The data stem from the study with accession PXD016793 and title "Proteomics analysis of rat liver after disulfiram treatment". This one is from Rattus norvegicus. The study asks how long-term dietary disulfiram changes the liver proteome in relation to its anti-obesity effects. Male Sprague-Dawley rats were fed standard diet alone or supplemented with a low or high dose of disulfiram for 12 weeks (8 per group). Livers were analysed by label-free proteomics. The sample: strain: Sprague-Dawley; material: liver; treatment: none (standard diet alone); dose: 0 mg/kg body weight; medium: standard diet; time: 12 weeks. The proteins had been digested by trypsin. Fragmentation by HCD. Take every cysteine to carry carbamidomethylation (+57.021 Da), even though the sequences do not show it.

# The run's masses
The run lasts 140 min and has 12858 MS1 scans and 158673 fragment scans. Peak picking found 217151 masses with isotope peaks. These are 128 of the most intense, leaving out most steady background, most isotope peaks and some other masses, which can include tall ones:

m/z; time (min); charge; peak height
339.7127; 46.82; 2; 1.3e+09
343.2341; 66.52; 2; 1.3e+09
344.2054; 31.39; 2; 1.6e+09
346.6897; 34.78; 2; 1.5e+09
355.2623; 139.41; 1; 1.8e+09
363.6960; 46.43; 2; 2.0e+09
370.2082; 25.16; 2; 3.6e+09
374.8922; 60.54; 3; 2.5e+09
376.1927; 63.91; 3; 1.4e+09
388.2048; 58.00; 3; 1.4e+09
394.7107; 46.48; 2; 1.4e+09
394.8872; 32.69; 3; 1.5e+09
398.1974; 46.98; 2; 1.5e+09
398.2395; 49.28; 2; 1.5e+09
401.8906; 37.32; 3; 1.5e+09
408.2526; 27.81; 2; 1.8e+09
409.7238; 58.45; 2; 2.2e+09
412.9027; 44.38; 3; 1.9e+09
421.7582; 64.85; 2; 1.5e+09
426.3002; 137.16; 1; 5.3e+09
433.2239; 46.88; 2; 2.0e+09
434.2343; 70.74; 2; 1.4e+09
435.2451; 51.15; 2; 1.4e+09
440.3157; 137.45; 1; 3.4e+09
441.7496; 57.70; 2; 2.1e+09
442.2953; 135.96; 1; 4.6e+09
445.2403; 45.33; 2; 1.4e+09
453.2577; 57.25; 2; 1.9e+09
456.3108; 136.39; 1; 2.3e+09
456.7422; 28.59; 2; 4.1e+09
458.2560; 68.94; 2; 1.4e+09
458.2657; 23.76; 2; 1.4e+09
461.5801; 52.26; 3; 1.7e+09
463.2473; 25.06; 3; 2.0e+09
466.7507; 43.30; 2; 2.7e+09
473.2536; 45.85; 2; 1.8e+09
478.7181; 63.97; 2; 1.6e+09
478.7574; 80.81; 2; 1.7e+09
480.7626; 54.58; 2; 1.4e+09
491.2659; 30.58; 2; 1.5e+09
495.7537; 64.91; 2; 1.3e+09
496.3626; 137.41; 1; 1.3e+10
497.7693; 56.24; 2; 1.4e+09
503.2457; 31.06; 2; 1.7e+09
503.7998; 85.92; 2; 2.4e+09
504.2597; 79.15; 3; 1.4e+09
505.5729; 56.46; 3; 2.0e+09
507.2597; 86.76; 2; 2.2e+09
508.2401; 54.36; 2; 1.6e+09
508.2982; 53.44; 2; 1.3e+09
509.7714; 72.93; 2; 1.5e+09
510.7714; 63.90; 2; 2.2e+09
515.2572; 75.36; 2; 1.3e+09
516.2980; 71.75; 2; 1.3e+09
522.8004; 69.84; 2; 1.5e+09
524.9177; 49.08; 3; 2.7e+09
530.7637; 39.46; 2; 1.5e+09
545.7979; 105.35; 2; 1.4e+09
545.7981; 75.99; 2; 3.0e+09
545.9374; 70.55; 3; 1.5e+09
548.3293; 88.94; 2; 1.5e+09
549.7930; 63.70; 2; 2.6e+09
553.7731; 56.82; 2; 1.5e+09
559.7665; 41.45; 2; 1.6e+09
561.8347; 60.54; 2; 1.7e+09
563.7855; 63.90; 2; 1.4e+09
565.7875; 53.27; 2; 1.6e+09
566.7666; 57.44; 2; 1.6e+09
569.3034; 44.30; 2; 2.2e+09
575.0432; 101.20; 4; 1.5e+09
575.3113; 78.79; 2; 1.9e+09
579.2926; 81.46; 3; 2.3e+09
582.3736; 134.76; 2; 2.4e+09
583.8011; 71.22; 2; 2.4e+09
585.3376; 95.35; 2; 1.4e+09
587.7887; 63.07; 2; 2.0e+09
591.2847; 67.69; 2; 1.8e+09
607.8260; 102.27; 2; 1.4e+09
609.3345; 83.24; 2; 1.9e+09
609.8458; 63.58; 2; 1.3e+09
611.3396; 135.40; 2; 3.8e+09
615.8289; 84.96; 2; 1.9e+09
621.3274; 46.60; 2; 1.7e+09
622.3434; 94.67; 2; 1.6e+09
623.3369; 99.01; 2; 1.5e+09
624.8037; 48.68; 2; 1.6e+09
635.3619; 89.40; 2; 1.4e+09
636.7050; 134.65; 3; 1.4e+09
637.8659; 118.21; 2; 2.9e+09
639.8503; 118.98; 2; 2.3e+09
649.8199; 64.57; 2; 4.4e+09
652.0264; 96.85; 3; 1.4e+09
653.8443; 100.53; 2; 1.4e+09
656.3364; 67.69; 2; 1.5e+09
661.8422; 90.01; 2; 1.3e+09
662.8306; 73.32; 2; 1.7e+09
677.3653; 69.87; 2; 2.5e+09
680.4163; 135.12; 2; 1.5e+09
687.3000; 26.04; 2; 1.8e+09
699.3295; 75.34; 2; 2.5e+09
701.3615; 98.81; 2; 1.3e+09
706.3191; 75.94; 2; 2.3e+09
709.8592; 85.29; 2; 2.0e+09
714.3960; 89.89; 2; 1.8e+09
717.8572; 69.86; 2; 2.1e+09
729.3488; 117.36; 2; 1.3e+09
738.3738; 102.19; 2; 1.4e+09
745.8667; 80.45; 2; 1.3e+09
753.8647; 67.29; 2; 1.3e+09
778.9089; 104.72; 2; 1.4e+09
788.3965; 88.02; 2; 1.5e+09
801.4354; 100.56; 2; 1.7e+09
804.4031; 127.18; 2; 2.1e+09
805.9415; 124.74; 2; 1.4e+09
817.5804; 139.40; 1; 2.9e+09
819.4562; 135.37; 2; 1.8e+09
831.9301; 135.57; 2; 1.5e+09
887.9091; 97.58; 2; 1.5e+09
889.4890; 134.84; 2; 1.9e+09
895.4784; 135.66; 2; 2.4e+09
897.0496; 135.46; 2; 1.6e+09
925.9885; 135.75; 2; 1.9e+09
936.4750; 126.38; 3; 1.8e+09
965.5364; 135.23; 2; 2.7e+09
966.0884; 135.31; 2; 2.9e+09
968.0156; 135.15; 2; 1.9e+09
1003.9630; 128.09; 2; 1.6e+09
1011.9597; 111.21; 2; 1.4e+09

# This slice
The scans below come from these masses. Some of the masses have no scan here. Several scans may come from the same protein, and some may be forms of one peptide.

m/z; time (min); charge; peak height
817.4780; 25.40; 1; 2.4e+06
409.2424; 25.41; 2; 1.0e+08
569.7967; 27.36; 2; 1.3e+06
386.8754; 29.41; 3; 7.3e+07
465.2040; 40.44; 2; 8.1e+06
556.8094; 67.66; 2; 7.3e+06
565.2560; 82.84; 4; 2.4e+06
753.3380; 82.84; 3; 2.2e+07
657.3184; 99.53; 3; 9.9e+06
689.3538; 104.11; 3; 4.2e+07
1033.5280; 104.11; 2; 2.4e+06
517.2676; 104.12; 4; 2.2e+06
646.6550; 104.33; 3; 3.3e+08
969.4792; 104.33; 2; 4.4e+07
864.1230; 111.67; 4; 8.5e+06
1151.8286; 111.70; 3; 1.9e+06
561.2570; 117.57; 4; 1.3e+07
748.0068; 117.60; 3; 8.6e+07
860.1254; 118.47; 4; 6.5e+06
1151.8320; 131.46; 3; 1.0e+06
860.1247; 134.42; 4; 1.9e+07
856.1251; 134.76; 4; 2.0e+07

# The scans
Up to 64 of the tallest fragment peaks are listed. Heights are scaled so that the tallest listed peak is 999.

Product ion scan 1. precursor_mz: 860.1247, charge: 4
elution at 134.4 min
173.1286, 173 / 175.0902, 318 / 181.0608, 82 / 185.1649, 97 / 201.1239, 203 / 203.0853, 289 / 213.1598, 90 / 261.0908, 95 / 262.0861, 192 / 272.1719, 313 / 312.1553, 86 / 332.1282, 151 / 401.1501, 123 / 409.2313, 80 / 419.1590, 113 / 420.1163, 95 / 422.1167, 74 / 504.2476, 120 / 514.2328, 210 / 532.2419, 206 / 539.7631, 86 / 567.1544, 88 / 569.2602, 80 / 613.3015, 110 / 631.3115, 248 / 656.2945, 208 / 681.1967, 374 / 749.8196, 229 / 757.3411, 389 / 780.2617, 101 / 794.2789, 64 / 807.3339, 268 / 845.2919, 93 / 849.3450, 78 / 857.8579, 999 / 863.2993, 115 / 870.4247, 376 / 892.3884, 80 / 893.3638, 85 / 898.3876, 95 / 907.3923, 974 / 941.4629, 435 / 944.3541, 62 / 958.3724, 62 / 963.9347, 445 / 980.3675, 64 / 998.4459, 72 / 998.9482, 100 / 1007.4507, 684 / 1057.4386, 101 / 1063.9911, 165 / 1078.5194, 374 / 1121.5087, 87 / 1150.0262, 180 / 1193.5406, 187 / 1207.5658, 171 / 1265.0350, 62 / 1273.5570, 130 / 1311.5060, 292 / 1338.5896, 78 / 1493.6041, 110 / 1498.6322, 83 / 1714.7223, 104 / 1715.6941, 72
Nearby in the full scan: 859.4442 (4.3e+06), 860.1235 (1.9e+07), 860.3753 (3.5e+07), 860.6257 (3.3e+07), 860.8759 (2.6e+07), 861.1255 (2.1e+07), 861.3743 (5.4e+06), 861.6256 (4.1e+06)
Assignment: AMESLVNM[Oxidation]CSGDLSLVTDCMEHALTSCHPR
Estimated confidence: confident
Matched peaks:
173.13,int SL-CO
175.09,a2
185.16,int LV-CO
201.12,int SL
203.09,b2
213.16,int LV
261.09,int ME
262.09,int NM[Oxidation]
272.17,y2
332.13,b3
401.15,b4-H2O
409.23,y3
419.16,b4
420.12,int CSGD
422.12,int NM[Oxidation]C
504.25,a5
514.23,b5-H2O
532.24,b5
539.76,y9++
569.26,y4
613.30,b6-H2O
631.31,b6
656.29,y5
749.82,y12++
757.34,y6
807.33,y13++
849.35,y14-NH3++
857.86,y14++
870.42,y7
892.39,b8
898.39,y23+++
907.39,y15++
941.46,y8
963.93,y16++
998.45,y17-H2O++
998.95,y17-NH3++
1007.45,y17++
1063.99,y18++
1078.52,y9
1121.51,y19++
1150.03,y20++
1193.54,y21++
1207.57,y10
1265.04,y22-NH3++
1273.56,y22++
1311.51,b12
1338.59,y11
1493.60,b14-H2O
1498.63,y12
1714.72,y14

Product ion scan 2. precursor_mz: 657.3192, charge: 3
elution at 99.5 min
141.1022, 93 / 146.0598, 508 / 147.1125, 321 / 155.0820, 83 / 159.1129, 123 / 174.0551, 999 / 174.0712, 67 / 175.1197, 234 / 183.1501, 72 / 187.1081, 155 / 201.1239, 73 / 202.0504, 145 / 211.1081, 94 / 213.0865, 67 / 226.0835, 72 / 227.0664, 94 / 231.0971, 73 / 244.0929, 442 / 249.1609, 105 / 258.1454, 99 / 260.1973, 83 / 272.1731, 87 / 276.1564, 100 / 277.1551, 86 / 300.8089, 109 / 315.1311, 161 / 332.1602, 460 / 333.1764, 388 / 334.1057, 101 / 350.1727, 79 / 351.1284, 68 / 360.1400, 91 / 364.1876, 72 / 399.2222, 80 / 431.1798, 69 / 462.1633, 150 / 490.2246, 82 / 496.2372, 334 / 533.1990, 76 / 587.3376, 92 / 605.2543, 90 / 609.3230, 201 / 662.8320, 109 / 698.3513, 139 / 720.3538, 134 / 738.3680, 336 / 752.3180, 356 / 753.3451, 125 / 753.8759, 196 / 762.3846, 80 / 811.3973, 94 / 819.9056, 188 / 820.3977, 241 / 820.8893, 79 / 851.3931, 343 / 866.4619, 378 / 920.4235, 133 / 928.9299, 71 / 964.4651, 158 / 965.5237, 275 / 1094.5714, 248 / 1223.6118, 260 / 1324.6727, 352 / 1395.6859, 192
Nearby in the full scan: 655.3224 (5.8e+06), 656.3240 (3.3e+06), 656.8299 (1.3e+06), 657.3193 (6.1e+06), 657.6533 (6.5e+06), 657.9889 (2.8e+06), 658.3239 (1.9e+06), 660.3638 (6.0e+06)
Assignment: LW[Dioxidation]DQATEEVKEIYGEK
Estimated confidence: probable
Matched peaks:
147.11,y1
213.09,int TE-H2O
231.10,int TE
244.09,int DQ
249.16,int IY-CO
258.15,y2-H2O
276.16,y2
277.16,int IY
315.13,int DQA
332.16,b2
333.18,y3
334.11,int W[Dioxidation]D
360.14,int TEE
431.18,int ATEE
462.16,int W[Dioxidation]DQ
496.24,y4
533.20,int W[Dioxidation]DQA
609.32,y5
662.83,y11++
698.35,y12++
720.35,y6-H2O
738.37,y6
753.88,y13-NH3++
762.38,y13++
819.91,y14++
866.46,y7
920.42,y15-NH3++
928.93,y15++
965.52,y8
1094.57,y9
1223.61,y10
1324.67,y11
1395.69,y12

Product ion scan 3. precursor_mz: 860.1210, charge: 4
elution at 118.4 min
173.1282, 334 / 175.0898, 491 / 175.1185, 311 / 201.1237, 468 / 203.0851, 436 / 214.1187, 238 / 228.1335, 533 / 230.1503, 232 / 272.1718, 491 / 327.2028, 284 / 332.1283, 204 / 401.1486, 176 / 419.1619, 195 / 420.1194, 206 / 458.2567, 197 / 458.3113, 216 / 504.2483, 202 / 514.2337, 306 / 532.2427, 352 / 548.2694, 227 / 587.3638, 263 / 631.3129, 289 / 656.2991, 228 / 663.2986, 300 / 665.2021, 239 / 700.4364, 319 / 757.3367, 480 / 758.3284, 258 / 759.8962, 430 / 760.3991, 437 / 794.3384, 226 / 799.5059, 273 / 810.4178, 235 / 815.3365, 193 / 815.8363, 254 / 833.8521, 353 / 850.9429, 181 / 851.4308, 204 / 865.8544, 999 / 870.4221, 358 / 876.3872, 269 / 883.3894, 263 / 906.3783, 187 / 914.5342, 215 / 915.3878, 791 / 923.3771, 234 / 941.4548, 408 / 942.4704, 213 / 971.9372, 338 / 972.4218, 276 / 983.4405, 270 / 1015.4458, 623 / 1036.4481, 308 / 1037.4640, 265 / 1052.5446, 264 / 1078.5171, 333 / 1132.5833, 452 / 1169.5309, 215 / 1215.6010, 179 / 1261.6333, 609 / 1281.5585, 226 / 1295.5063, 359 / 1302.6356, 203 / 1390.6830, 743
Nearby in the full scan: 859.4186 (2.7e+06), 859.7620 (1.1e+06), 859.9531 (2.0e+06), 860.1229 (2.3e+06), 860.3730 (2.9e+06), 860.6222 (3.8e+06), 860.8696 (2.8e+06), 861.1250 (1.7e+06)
Same precursor as scan 1, but 16 min earlier. A modification may sit on another residue here, which would move the fragments between the two sites. Shared peaks include scan 1's b5, b6, y2, y5, y6, y7, y8 and y9.
Assignment: AMESLVNMCSGDLSLVTDCM[Oxidation]EHALTSCHPR
Estimated confidence: confident
Matched peaks:
173.13,int SL-CO
175.09,a2
175.12,y1
201.12,int SL
203.09,b2
214.12,int VN
272.17,y2
327.20,int LVN
332.13,b3
401.15,b4-H2O
419.16,b4
420.12,int CSGD
504.25,a5
514.23,b5-H2O
532.24,b5
631.31,b6
656.30,y5
757.34,y6
815.34,y13++
815.84,y13++ isotope
833.85,y14-CH4SO++
865.85,y14++
870.42,y7
876.39,b8
883.39,y15-CH4SO++
906.38,y15-H2O++
915.39,y15++
941.45,y8
971.94,y16++
1015.45,y17++
1078.52,y9
1281.56,y22++
1295.51,b12

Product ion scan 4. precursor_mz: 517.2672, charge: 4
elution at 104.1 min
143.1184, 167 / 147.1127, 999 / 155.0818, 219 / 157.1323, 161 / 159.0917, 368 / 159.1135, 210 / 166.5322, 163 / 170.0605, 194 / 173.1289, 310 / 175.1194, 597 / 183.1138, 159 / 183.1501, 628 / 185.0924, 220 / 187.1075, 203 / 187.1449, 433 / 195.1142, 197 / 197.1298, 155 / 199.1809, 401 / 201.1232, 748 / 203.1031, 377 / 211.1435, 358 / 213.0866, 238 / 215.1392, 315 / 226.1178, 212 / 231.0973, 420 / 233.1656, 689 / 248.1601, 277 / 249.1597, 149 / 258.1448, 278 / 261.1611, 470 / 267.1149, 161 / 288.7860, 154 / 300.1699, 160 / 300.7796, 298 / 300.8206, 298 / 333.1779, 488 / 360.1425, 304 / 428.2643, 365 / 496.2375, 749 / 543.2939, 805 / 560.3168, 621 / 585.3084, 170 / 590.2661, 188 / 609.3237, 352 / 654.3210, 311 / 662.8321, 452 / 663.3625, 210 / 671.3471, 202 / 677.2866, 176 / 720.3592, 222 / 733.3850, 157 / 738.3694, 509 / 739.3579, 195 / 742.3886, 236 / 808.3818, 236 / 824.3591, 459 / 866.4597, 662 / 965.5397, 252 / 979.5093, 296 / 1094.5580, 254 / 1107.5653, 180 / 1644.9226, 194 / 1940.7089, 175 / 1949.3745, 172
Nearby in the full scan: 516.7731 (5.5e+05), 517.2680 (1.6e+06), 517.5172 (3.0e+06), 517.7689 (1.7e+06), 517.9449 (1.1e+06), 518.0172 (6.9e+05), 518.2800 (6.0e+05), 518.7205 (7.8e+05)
Against scan 2, this peptide measures about 96.10 Da heavier. The peaks in common include scan 2's y3, y4, y5, y6, y7, y8, y9 and y11++. Moved by the same mass: that scan's b2 to 428.26 (b3 here).
Assignment: KLWDQATEEVKEIYGEK
Estimated confidence: confident
Matched peaks:
147.11,y1
159.09,immonium W
258.14,y2-H2O
333.18,y3
360.14,int TEE
428.26,b3
496.24,y4
543.29,b4
609.32,y5
654.32,b5-NH3
662.83,y11++
671.35,b5
720.36,y6-H2O
738.37,y6
742.39,b6
866.46,y7
965.54,y8
1094.56,y9

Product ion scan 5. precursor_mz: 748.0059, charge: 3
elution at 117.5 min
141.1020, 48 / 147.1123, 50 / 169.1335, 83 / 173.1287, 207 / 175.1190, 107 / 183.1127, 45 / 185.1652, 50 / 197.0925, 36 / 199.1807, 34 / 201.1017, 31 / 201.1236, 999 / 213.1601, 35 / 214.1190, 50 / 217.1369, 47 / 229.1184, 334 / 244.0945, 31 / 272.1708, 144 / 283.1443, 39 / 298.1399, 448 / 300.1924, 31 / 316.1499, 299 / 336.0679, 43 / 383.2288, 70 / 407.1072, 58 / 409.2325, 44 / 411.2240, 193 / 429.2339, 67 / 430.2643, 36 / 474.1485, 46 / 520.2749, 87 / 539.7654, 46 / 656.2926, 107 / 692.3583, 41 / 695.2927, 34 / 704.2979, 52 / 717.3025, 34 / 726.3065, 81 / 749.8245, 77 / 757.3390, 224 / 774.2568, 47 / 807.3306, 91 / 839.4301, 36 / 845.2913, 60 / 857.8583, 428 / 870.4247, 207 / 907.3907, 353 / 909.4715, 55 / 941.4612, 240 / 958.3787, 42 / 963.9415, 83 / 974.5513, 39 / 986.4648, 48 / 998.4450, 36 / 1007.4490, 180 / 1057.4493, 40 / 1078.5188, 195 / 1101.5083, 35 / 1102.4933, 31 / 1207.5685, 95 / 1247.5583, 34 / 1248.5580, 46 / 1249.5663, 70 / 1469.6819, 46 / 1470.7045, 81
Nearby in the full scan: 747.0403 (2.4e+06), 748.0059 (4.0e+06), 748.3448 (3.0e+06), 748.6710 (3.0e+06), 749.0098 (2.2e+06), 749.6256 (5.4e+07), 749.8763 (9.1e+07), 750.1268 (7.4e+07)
Against scan 3, this peptide measures about 1195.46 Da lighter. The peaks in common include that scan's y1, y2, y5, y6, y7, y8 and y9.
Assignment: DLSLVTDCMEHALTSCHPR
Estimated confidence: confident
Matched peaks:
175.12,y1
185.17,int LV-CO
201.12,a2
213.16,int LV
229.12,b2
272.17,y2
298.14,b3-H2O
300.19,int SLV
316.15,b3
407.11,int DCM
409.23,y3
411.22,b4-H2O
429.23,b4
539.77,y9++
656.29,y5
749.82,y12++
757.34,y6
807.33,y13++
857.86,y14++
870.42,y7
907.39,y15++
941.46,y8
963.94,y16++
998.45,y17-H2O++
1007.45,y17++
1078.52,y9
1207.57,y10

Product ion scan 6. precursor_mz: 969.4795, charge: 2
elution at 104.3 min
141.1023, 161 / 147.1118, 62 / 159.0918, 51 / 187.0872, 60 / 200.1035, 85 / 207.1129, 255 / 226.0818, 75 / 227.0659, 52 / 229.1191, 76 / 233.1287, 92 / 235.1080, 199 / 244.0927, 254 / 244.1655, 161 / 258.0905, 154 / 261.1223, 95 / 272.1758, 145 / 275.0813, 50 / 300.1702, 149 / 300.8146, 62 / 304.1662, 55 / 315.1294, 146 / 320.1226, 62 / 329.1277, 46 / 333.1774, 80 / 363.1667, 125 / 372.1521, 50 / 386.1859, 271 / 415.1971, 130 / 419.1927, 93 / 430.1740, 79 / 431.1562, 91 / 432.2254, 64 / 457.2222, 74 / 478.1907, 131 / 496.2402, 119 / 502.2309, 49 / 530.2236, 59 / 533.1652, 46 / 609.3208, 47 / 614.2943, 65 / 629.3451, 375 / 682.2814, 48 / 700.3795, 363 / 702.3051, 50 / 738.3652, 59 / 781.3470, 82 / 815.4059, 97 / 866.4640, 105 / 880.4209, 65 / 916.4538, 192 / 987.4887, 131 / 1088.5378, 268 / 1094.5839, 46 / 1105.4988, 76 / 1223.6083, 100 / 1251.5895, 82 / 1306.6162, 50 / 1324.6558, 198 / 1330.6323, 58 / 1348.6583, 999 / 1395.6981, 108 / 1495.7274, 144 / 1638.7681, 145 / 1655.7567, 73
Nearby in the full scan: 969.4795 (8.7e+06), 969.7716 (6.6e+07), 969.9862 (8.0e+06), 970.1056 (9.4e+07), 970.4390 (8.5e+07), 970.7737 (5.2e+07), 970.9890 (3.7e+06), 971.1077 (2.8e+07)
Relative to scan 2, the neutral mass is about 31.99 Da lighter. Recurring here: that scan's y4, y5, y6, y7, y9, y10, y11 and y12. Shifted by that mass: that scan's b2 to 300.17.
Assignment: LWDQATEEVKEIYGEK
Estimated confidence: confident
Matched peaks:
147.11,y1
159.09,immonium W
272.18,a2
300.17,b2
333.18,y3
415.20,b3
496.24,y4
609.32,y5
614.29,b5
738.37,y6
866.46,y7
1094.58,y9
1223.61,y10
1324.66,y11
1395.70,y12
1638.77,y14

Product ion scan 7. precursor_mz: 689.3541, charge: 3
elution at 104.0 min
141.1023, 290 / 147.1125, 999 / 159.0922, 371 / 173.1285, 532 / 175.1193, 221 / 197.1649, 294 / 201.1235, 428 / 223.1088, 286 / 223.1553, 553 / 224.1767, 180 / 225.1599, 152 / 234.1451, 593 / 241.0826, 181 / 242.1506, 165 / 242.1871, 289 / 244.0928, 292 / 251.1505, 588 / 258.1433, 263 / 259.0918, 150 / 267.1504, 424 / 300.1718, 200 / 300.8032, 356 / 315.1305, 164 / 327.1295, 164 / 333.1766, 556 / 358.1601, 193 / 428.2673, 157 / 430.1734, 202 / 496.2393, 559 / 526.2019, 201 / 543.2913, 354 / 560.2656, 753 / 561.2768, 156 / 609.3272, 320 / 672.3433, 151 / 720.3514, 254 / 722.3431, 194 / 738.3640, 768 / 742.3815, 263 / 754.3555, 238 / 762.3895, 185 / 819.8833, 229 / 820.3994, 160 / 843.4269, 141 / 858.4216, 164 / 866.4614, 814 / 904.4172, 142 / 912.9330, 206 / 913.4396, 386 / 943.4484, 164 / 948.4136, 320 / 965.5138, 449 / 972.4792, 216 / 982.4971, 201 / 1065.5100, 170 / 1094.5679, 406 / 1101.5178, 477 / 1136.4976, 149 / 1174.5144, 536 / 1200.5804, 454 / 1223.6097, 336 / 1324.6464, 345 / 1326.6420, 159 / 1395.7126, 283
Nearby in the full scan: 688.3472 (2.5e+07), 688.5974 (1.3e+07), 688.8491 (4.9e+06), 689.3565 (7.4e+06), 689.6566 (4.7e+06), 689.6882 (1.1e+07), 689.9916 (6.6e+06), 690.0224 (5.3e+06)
Same neutral mass as scan 4, in a different charge state and at about the same time. The peaks in common include that scan's b6, y1, y3, y4, y5, y6, y7 and y9.
Assignment: KLWDQATEEVKEIYGEK
Estimated confidence: confident
Matched peaks:
147.11,y1
159.09,immonium W
224.18,b2-H2O
225.16,b2-NH3
241.08,int EE-H2O
242.19,b2
244.09,int DQ
258.14,y2-H2O
259.09,int EE
300.17,int LW
315.13,int DQA
333.18,y3
358.16,int EEV
428.27,b3
430.17,int WDQ
496.24,y4
543.29,b4
609.33,y5
720.35,y6-H2O
738.36,y6
742.38,b6
762.39,y13++
819.88,y14++
843.43,b7
858.42,b14-H2O++
866.46,y7
904.42,y15-NH3++
912.93,y15++
913.44,y15++ isotope
965.51,y8
972.48,b8
1094.57,y9
1101.52,b9
1200.58,b10
1223.61,y10
1324.65,y11
1395.71,y12

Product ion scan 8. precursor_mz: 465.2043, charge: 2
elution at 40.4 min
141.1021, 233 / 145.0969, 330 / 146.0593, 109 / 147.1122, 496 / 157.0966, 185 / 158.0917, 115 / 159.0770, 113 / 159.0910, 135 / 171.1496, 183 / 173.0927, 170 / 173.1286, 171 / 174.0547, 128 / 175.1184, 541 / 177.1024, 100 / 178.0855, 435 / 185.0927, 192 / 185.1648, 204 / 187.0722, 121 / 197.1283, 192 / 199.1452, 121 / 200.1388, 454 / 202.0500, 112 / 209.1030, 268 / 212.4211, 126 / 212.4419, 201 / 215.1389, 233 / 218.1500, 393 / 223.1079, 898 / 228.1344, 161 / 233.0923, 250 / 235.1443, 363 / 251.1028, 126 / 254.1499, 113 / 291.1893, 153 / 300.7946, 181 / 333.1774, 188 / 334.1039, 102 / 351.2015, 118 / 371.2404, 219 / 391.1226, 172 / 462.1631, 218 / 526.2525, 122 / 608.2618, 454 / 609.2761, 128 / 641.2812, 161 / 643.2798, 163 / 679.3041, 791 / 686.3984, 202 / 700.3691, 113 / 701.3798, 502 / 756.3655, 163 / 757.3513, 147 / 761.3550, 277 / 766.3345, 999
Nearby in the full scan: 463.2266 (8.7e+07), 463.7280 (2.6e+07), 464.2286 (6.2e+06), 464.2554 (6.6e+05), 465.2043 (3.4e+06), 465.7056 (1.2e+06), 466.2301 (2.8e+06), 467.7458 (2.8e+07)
Assignment: YSAGW[Dioxidation]DAK
Estimated confidence: probable
Matched peaks:
147.11,y1
159.09,immonium W
200.14,y2-H2O
218.15,y2
223.11,a2
233.09,b2-H2O
251.10,b2
333.18,y3
391.12,int GW[Dioxidation]D
462.16,int AGW[Dioxidation]D
608.26,y5
679.30,y6
766.33,y7

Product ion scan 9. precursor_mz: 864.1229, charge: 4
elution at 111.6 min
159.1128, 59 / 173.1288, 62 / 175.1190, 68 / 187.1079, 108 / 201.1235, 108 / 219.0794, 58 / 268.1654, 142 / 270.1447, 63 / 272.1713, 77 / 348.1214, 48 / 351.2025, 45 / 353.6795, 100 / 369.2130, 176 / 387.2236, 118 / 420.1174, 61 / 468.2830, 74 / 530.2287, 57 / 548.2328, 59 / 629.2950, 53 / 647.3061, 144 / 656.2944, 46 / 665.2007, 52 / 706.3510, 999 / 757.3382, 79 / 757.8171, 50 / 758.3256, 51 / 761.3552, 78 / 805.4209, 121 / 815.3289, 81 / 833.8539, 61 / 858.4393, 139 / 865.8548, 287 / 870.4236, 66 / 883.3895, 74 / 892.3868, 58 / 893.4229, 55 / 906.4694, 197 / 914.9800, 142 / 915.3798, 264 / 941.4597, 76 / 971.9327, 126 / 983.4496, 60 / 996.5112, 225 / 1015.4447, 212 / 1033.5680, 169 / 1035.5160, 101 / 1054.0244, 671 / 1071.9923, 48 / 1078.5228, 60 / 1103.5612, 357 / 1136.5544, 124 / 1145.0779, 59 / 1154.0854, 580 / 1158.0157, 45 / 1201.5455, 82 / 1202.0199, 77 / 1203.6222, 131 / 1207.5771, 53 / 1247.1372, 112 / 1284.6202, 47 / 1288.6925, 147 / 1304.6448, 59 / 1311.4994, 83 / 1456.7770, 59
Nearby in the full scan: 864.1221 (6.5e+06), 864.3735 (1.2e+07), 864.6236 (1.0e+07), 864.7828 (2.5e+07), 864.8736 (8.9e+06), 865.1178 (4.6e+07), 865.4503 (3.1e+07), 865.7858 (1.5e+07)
Against scan 1, the neutral mass is about 15.99 Da heavier. Recurring here: that scan's b12, y2, y5, y6, y7, y8, y9 and y10. Shifted by that mass, divided by the ion's charge: that scan's b2 to 219.08, b3 to 348.12, b5 to 548.23, b6 to 647.31, y12++ to 757.82.
Assignment: AM[Oxidation]ESLVNMCSGDLSLVTDCM[Oxidation]EHALTSCHPR
Estimated confidence: confident
Matched peaks:
175.12,y1
219.08,b2
272.17,y2
348.12,b3
420.12,int CSGD
530.23,b5-H2O
548.23,b5
629.30,b6-H2O
647.31,b6
656.29,y5
757.34,y6
757.82,y12++
758.33,y12++ isotope
761.36,b7
815.33,y13++
833.85,y14-CH4SO++
865.85,y14++
870.42,y7
883.39,y15-CH4SO++
892.39,b8
915.38,y15++
941.46,y8
971.93,y16++
983.45,y17-CH4SO++
1015.44,y17++
1071.99,y18++
1078.52,y9
1158.02,y20++
1207.58,y10
1311.50,b12
Looks chimeric with: VSVTVDYIRPASPATETVPAFSER, 3+, precursor 864.79. Ions: b2 187.11, b4 387.22, y6 706.35, y7 805.42, y8 906.47, b9 1033.57, y9 1035.52, y10 1136.55, b12 1288.69, y12 1304.64, b14 1456.78

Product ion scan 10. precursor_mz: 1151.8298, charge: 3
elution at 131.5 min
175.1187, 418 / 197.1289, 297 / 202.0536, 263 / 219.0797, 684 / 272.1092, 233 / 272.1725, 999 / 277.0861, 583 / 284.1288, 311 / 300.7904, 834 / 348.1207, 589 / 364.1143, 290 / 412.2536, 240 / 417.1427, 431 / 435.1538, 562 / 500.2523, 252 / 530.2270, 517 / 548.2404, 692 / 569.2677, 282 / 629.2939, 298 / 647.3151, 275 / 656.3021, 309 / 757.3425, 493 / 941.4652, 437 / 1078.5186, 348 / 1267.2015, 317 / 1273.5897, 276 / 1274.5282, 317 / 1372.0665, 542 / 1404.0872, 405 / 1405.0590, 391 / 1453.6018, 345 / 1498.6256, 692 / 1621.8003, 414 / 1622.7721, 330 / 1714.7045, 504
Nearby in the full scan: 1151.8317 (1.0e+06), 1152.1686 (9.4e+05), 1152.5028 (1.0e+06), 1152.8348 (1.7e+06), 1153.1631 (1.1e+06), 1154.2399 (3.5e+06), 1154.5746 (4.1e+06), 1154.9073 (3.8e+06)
Same neutral mass as scan 9, in a different charge state, but 20 min later. A modification may sit on another residue here, which would move the fragments between the two sites. Recurring here: scan 9's b5, b6, y1, y2, y5, y6, y8 and y9.
Assignment: AM[Oxidation]ESLVNM[Oxidation]CSGDLSLVTDCMEHALTSCHPR
Estimated confidence: probable
Matched peaks:
175.12,y1
219.08,b2
272.17,y2
277.09,int M[Oxidation]E
348.12,b3
364.11,int M[Oxidation]ES
417.14,b4-H2O
435.15,b4
530.23,b5-H2O
548.24,b5
569.27,y4
629.29,b6-H2O
647.32,b6
656.30,y5
757.34,y6
941.47,y8
1078.52,y9
1404.09,y24++
1453.60,y25++
1498.63,y12
1714.70,y14

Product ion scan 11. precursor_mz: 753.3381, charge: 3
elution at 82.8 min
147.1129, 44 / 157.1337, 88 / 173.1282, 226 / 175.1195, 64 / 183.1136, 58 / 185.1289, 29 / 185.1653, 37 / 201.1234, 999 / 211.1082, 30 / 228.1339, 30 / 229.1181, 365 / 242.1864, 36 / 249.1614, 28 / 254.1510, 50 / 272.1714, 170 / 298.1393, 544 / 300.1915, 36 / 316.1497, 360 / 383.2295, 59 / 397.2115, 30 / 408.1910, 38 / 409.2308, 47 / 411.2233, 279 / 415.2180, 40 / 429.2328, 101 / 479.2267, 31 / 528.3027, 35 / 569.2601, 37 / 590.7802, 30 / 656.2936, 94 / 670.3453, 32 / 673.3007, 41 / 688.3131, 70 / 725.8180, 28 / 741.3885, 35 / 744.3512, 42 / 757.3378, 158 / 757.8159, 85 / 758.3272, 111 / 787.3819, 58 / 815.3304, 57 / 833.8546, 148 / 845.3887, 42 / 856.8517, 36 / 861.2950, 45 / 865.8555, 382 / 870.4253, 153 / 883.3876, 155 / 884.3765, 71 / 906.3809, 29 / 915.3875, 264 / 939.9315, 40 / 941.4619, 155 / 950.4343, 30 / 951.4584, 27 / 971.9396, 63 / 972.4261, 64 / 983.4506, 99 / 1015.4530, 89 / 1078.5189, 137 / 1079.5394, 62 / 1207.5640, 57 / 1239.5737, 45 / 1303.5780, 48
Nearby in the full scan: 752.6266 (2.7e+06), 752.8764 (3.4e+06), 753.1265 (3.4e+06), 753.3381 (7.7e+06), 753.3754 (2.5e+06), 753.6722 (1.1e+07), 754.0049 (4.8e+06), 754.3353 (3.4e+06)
Against scan 5, this peptide measures about 16.00 Da heavier. Shared peaks include scan 5's y2, y3, y5, y6, y7, y8, y9 and y10. Moved by the same mass, divided by the ion's charge: that scan's y12++ to 757.82, y13++ to 815.33, y14++ to 865.86, y15++ to 915.39, y16++ to 971.94.
Assignment: DLSLVTDCM[Oxidation]EHALTSCHPR
Estimated confidence: confident
Matched peaks:
175.12,y1
201.12,a2
211.11,b2-H2O
229.12,b2
272.17,y2
298.14,b3-H2O
300.19,int SLV
316.15,b3
409.23,y3
411.22,b4-H2O
429.23,b4
528.30,b5
569.26,y4
656.29,y5
725.82,y12-CH4SO++
757.34,y6
757.82,y12++
815.33,y13++
833.85,y14-CH4SO++
856.85,y14-H2O++
865.86,y14++
870.43,y7
883.39,y15-CH4SO++
906.38,y15-H2O++
915.39,y15++
939.93,y16-CH4SO++
941.46,y8
971.94,y16++
983.45,y17-CH4SO++
1015.45,y17++
1078.52,y9
1207.56,y10
Looks chimeric with: ALNDHHVYLEGTLLKPNM[Oxidation]VTAGHACTK, 4+, precursor 752.38. Ions: y1 147.11, b2 185.13, y3 408.19, y4 479.23, b6 688.31, b7 787.38, y8 845.39

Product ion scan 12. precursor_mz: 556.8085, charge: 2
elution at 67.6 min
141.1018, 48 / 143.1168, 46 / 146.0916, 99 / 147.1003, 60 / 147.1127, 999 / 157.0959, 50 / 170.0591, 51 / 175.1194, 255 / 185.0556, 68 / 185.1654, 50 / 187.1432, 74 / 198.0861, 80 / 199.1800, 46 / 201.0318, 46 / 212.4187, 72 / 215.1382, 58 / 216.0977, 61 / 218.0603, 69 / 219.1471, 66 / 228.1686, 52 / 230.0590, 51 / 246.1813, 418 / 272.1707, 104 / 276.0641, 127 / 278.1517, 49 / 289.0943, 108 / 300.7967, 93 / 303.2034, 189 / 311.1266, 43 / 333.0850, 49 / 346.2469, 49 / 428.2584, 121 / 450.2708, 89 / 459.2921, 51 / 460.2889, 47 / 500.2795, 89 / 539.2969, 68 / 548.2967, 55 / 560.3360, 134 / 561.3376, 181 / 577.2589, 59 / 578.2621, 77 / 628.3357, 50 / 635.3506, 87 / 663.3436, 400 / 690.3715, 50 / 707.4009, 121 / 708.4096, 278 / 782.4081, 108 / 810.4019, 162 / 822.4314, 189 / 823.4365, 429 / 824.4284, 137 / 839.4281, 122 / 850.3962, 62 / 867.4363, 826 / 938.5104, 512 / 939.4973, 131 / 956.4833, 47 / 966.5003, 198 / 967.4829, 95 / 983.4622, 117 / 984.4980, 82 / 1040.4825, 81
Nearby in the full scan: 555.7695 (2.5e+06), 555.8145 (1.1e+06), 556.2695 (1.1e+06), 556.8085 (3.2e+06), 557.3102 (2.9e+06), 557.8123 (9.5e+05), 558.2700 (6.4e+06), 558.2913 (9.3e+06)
Assignment: RELTYFGVK
Estimated confidence: probable
Matched peaks:
147.11,y1
157.10,int GV
187.14,int LT-CO
215.14,int LT
228.17,y2-H2O
246.18,y2
303.20,y3
450.27,y4
500.28,b4
548.30,parent-NH3++
635.35,a5
663.34,b5
810.40,b6
850.40,b7-NH3
867.44,b7
938.51,y8-H2O
939.50,y8-NH3
966.50,b8

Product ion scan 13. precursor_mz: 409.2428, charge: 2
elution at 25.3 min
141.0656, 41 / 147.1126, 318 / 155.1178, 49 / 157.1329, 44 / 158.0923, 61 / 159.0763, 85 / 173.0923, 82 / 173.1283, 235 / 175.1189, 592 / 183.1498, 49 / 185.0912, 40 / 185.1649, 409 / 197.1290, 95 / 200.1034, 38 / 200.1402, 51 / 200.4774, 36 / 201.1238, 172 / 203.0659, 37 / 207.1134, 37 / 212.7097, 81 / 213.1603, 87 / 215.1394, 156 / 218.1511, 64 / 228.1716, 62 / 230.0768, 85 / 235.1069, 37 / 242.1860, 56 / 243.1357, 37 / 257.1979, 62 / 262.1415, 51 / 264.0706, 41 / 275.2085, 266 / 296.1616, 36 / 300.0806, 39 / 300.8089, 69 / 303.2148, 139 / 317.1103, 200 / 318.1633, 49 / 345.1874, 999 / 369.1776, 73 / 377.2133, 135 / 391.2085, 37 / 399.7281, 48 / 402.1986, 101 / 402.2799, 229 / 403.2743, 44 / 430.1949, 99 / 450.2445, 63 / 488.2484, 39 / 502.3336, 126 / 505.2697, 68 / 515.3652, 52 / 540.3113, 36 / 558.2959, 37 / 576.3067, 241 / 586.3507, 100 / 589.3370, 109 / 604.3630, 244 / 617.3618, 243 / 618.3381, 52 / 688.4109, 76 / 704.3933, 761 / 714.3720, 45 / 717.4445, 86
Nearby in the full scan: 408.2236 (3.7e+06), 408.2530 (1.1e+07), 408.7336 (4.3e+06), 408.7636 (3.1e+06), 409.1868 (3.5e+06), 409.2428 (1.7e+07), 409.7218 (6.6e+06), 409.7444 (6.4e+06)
Assignment: LSDNLKK
Estimated confidence: confident
Matched peaks:
147.11,y1
173.13,a2
201.12,b2
257.20,y2-H2O
275.21,y2
317.11,int SDN
402.20,a4
430.19,b4
502.33,y4
617.36,y5
704.39,y6

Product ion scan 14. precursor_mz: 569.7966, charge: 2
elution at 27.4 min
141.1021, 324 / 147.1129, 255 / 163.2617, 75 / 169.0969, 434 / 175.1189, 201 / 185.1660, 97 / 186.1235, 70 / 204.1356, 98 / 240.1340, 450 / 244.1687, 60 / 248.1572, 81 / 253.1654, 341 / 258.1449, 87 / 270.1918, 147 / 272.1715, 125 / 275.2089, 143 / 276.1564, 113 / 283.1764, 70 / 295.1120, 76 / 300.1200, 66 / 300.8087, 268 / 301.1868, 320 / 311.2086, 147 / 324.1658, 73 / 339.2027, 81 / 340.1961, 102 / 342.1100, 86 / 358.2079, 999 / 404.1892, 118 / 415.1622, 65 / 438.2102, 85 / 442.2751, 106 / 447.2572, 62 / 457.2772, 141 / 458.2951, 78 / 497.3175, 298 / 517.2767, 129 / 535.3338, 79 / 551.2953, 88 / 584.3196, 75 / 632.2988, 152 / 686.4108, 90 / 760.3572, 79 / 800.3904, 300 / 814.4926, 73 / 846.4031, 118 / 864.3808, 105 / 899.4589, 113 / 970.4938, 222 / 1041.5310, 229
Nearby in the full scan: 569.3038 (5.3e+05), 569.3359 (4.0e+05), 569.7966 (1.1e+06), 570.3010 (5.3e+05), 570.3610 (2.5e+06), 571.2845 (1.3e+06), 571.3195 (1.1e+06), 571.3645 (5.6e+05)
Assignment: PAAVSEHGDKK
Estimated confidence: confident
Matched peaks:
141.10,a2
147.11,y1
169.10,b2
240.13,b3
258.14,int AVS
275.21,y2
311.21,a4
339.20,b4
438.21,int HGDK
447.26,y4
584.32,y5
800.39,y7
864.38,b9
899.46,y8
970.49,y9
1041.53,y10

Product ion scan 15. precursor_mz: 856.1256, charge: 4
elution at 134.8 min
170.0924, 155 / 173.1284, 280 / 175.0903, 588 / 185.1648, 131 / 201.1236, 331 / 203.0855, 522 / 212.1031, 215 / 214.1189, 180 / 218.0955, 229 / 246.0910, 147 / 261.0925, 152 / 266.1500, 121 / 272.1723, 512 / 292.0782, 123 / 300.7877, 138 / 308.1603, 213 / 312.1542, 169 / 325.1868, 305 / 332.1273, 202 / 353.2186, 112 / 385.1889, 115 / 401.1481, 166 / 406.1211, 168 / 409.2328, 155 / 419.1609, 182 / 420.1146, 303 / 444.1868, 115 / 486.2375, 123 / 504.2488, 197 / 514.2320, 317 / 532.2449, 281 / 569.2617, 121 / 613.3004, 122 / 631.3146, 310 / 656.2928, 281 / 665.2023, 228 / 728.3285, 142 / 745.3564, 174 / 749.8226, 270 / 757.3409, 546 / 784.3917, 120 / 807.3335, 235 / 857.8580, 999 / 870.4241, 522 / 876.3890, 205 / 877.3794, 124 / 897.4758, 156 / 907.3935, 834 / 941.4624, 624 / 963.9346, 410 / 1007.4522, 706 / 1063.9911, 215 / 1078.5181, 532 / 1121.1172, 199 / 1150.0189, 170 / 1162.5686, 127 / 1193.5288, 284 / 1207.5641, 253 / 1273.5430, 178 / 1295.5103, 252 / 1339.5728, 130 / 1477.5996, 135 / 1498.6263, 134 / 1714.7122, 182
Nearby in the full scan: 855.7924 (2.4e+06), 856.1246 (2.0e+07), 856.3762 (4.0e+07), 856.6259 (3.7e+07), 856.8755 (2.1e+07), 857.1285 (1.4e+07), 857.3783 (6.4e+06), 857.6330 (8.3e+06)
Compared with scan 3, this peptide measures about 15.98 Da lighter. Shared peaks include scan 3's b8, b12, y2, y5, y6, y7, y8 and y9. Moved by the same mass, divided by the ion's charge: that scan's y13++ to 807.33, y14++ to 857.86, y15++ to 907.39, y16++ to 963.93, y17++ to 1007.45.
Assignment: AMESLVNMCSGDLSLVTDCMEHALTSCHPR
Estimated confidence: confident
Matched peaks:
173.13,int SL-CO
175.09,a2
201.12,int SL
203.09,b2
214.12,int VN
218.10,int NM-CO
246.09,int NM
261.09,int ME
272.17,y2
292.08,int MC
332.13,b3
401.15,b4-H2O
406.12,int NMC
409.23,y3
419.16,b4
504.25,a5
514.23,b5-H2O
532.24,b5
569.26,y4
613.30,b6-H2O
631.31,b6
656.29,y5
728.33,b7-NH3
745.36,b7
749.82,y12++
757.34,y6
807.33,y13++
857.86,y14++
870.42,y7
876.39,b8
907.39,y15++
941.46,y8
963.93,y16++
1007.45,y17++
1063.99,y18++
1078.52,y9
1150.02,y20++
1193.53,y21++
1207.56,y10
1273.54,y22++
1295.51,b12
1477.60,b14-H2O
1498.63,y12
1714.71,y14

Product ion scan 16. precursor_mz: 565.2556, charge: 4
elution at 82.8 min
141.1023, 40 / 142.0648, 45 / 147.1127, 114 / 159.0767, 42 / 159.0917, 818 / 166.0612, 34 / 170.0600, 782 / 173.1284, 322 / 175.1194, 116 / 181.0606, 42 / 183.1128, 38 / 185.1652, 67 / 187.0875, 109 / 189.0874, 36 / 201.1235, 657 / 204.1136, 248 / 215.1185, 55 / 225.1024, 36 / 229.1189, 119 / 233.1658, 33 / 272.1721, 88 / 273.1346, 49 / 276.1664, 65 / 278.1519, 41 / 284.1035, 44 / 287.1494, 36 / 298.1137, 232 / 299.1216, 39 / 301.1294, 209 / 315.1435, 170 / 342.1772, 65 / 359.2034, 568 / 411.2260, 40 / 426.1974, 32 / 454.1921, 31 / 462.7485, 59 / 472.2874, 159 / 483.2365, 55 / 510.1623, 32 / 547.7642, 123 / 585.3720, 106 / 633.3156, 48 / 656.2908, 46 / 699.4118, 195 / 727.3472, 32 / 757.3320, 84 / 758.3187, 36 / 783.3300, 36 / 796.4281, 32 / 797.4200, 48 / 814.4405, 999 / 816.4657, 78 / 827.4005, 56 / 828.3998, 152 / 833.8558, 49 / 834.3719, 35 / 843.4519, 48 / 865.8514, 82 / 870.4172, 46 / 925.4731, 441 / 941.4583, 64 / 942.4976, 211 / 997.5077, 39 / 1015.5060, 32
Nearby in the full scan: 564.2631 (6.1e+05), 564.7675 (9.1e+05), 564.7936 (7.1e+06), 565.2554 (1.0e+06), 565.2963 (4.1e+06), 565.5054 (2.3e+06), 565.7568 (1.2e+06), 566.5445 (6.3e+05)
The same neutral mass as scan 11, in a different charge state and at about the same time. Shared peaks include that scan's b2, y1, y2, y5, y6, y7, y8 and y14++.
Assignment: DLSLVTDCM[Oxidation]EHALTSCHPR
Estimated confidence: probable
Matched peaks:
175.12,y1
201.12,a2
229.12,b2
272.17,y2
411.23,b4-H2O
656.29,y5
757.33,y6
833.86,y14-CH4SO++
865.85,y14++
870.42,y7
941.46,y8

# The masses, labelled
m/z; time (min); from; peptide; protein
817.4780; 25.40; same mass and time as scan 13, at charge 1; LSDNLKK; Rdh7
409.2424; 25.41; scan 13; LSDNLKK; Rdh7
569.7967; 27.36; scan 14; PAAVSEHGDKK; Atp1a1
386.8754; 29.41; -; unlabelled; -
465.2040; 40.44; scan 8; YSAGW[Dioxidation]DAK; Rdh7 (or a close relative)
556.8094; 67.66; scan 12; RELTYFGVK; Rdh7
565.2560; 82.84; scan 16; DLSLVTDCM[Oxidation]EHALTSCHPR; Rdh7 (or a close relative)
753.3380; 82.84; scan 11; DLSLVTDCM[Oxidation]EHALTSCHPR; Rdh7 (or a close relative)
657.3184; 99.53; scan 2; LW[Dioxidation]DQATEEVKEIYGEK; Rdh7
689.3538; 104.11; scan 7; KLWDQATEEVKEIYGEK; Rdh7
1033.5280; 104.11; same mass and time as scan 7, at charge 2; KLWDQATEEVKEIYGEK; Rdh7
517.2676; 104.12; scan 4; KLWDQATEEVKEIYGEK; Rdh7
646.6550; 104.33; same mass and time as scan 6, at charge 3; LWDQATEEVKEIYGEK; Rdh7
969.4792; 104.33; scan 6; LWDQATEEVKEIYGEK; Rdh7
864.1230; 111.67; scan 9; AM[Oxidation]ESLVNMCSGDLSLVTDCM[Oxidation]EHALTSCHPR; Rdh7
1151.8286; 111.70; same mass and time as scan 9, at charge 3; AM[Oxidation]ESLVNMCSGDLSLVTDCM[Oxidation]EHALTSCHPR; Rdh7
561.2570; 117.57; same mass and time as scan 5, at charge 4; DLSLVTDCMEHALTSCHPR; Rdh7 (or a close relative)
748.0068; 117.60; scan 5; DLSLVTDCMEHALTSCHPR; Rdh7 (or a close relative)
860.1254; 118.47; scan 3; AMESLVNMCSGDLSLVTDCM[Oxidation]EHALTSCHPR; Rdh7
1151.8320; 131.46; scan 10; AM[Oxidation]ESLVNM[Oxidation]CSGDLSLVTDCMEHALTSCHPR; Rdh7
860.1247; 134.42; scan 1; AMESLVNM[Oxidation]CSGDLSLVTDCMEHALTSCHPR; Rdh7
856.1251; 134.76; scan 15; AMESLVNMCSGDLSLVTDCMEHALTSCHPR; Rdh7

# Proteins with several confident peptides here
- Scans 1, 2, 3, 4, 5, 6, 7, 8, 9, 10, 11, 12, 13, 15 and 16: 7 peptides of Retinol dehydrogenase 7 (Rdh7, P55006). These scans cover residues 192-200, 219-241, 249-278 and 281-288 of its 317 residues. 2 of the peptides could also come from a close relative.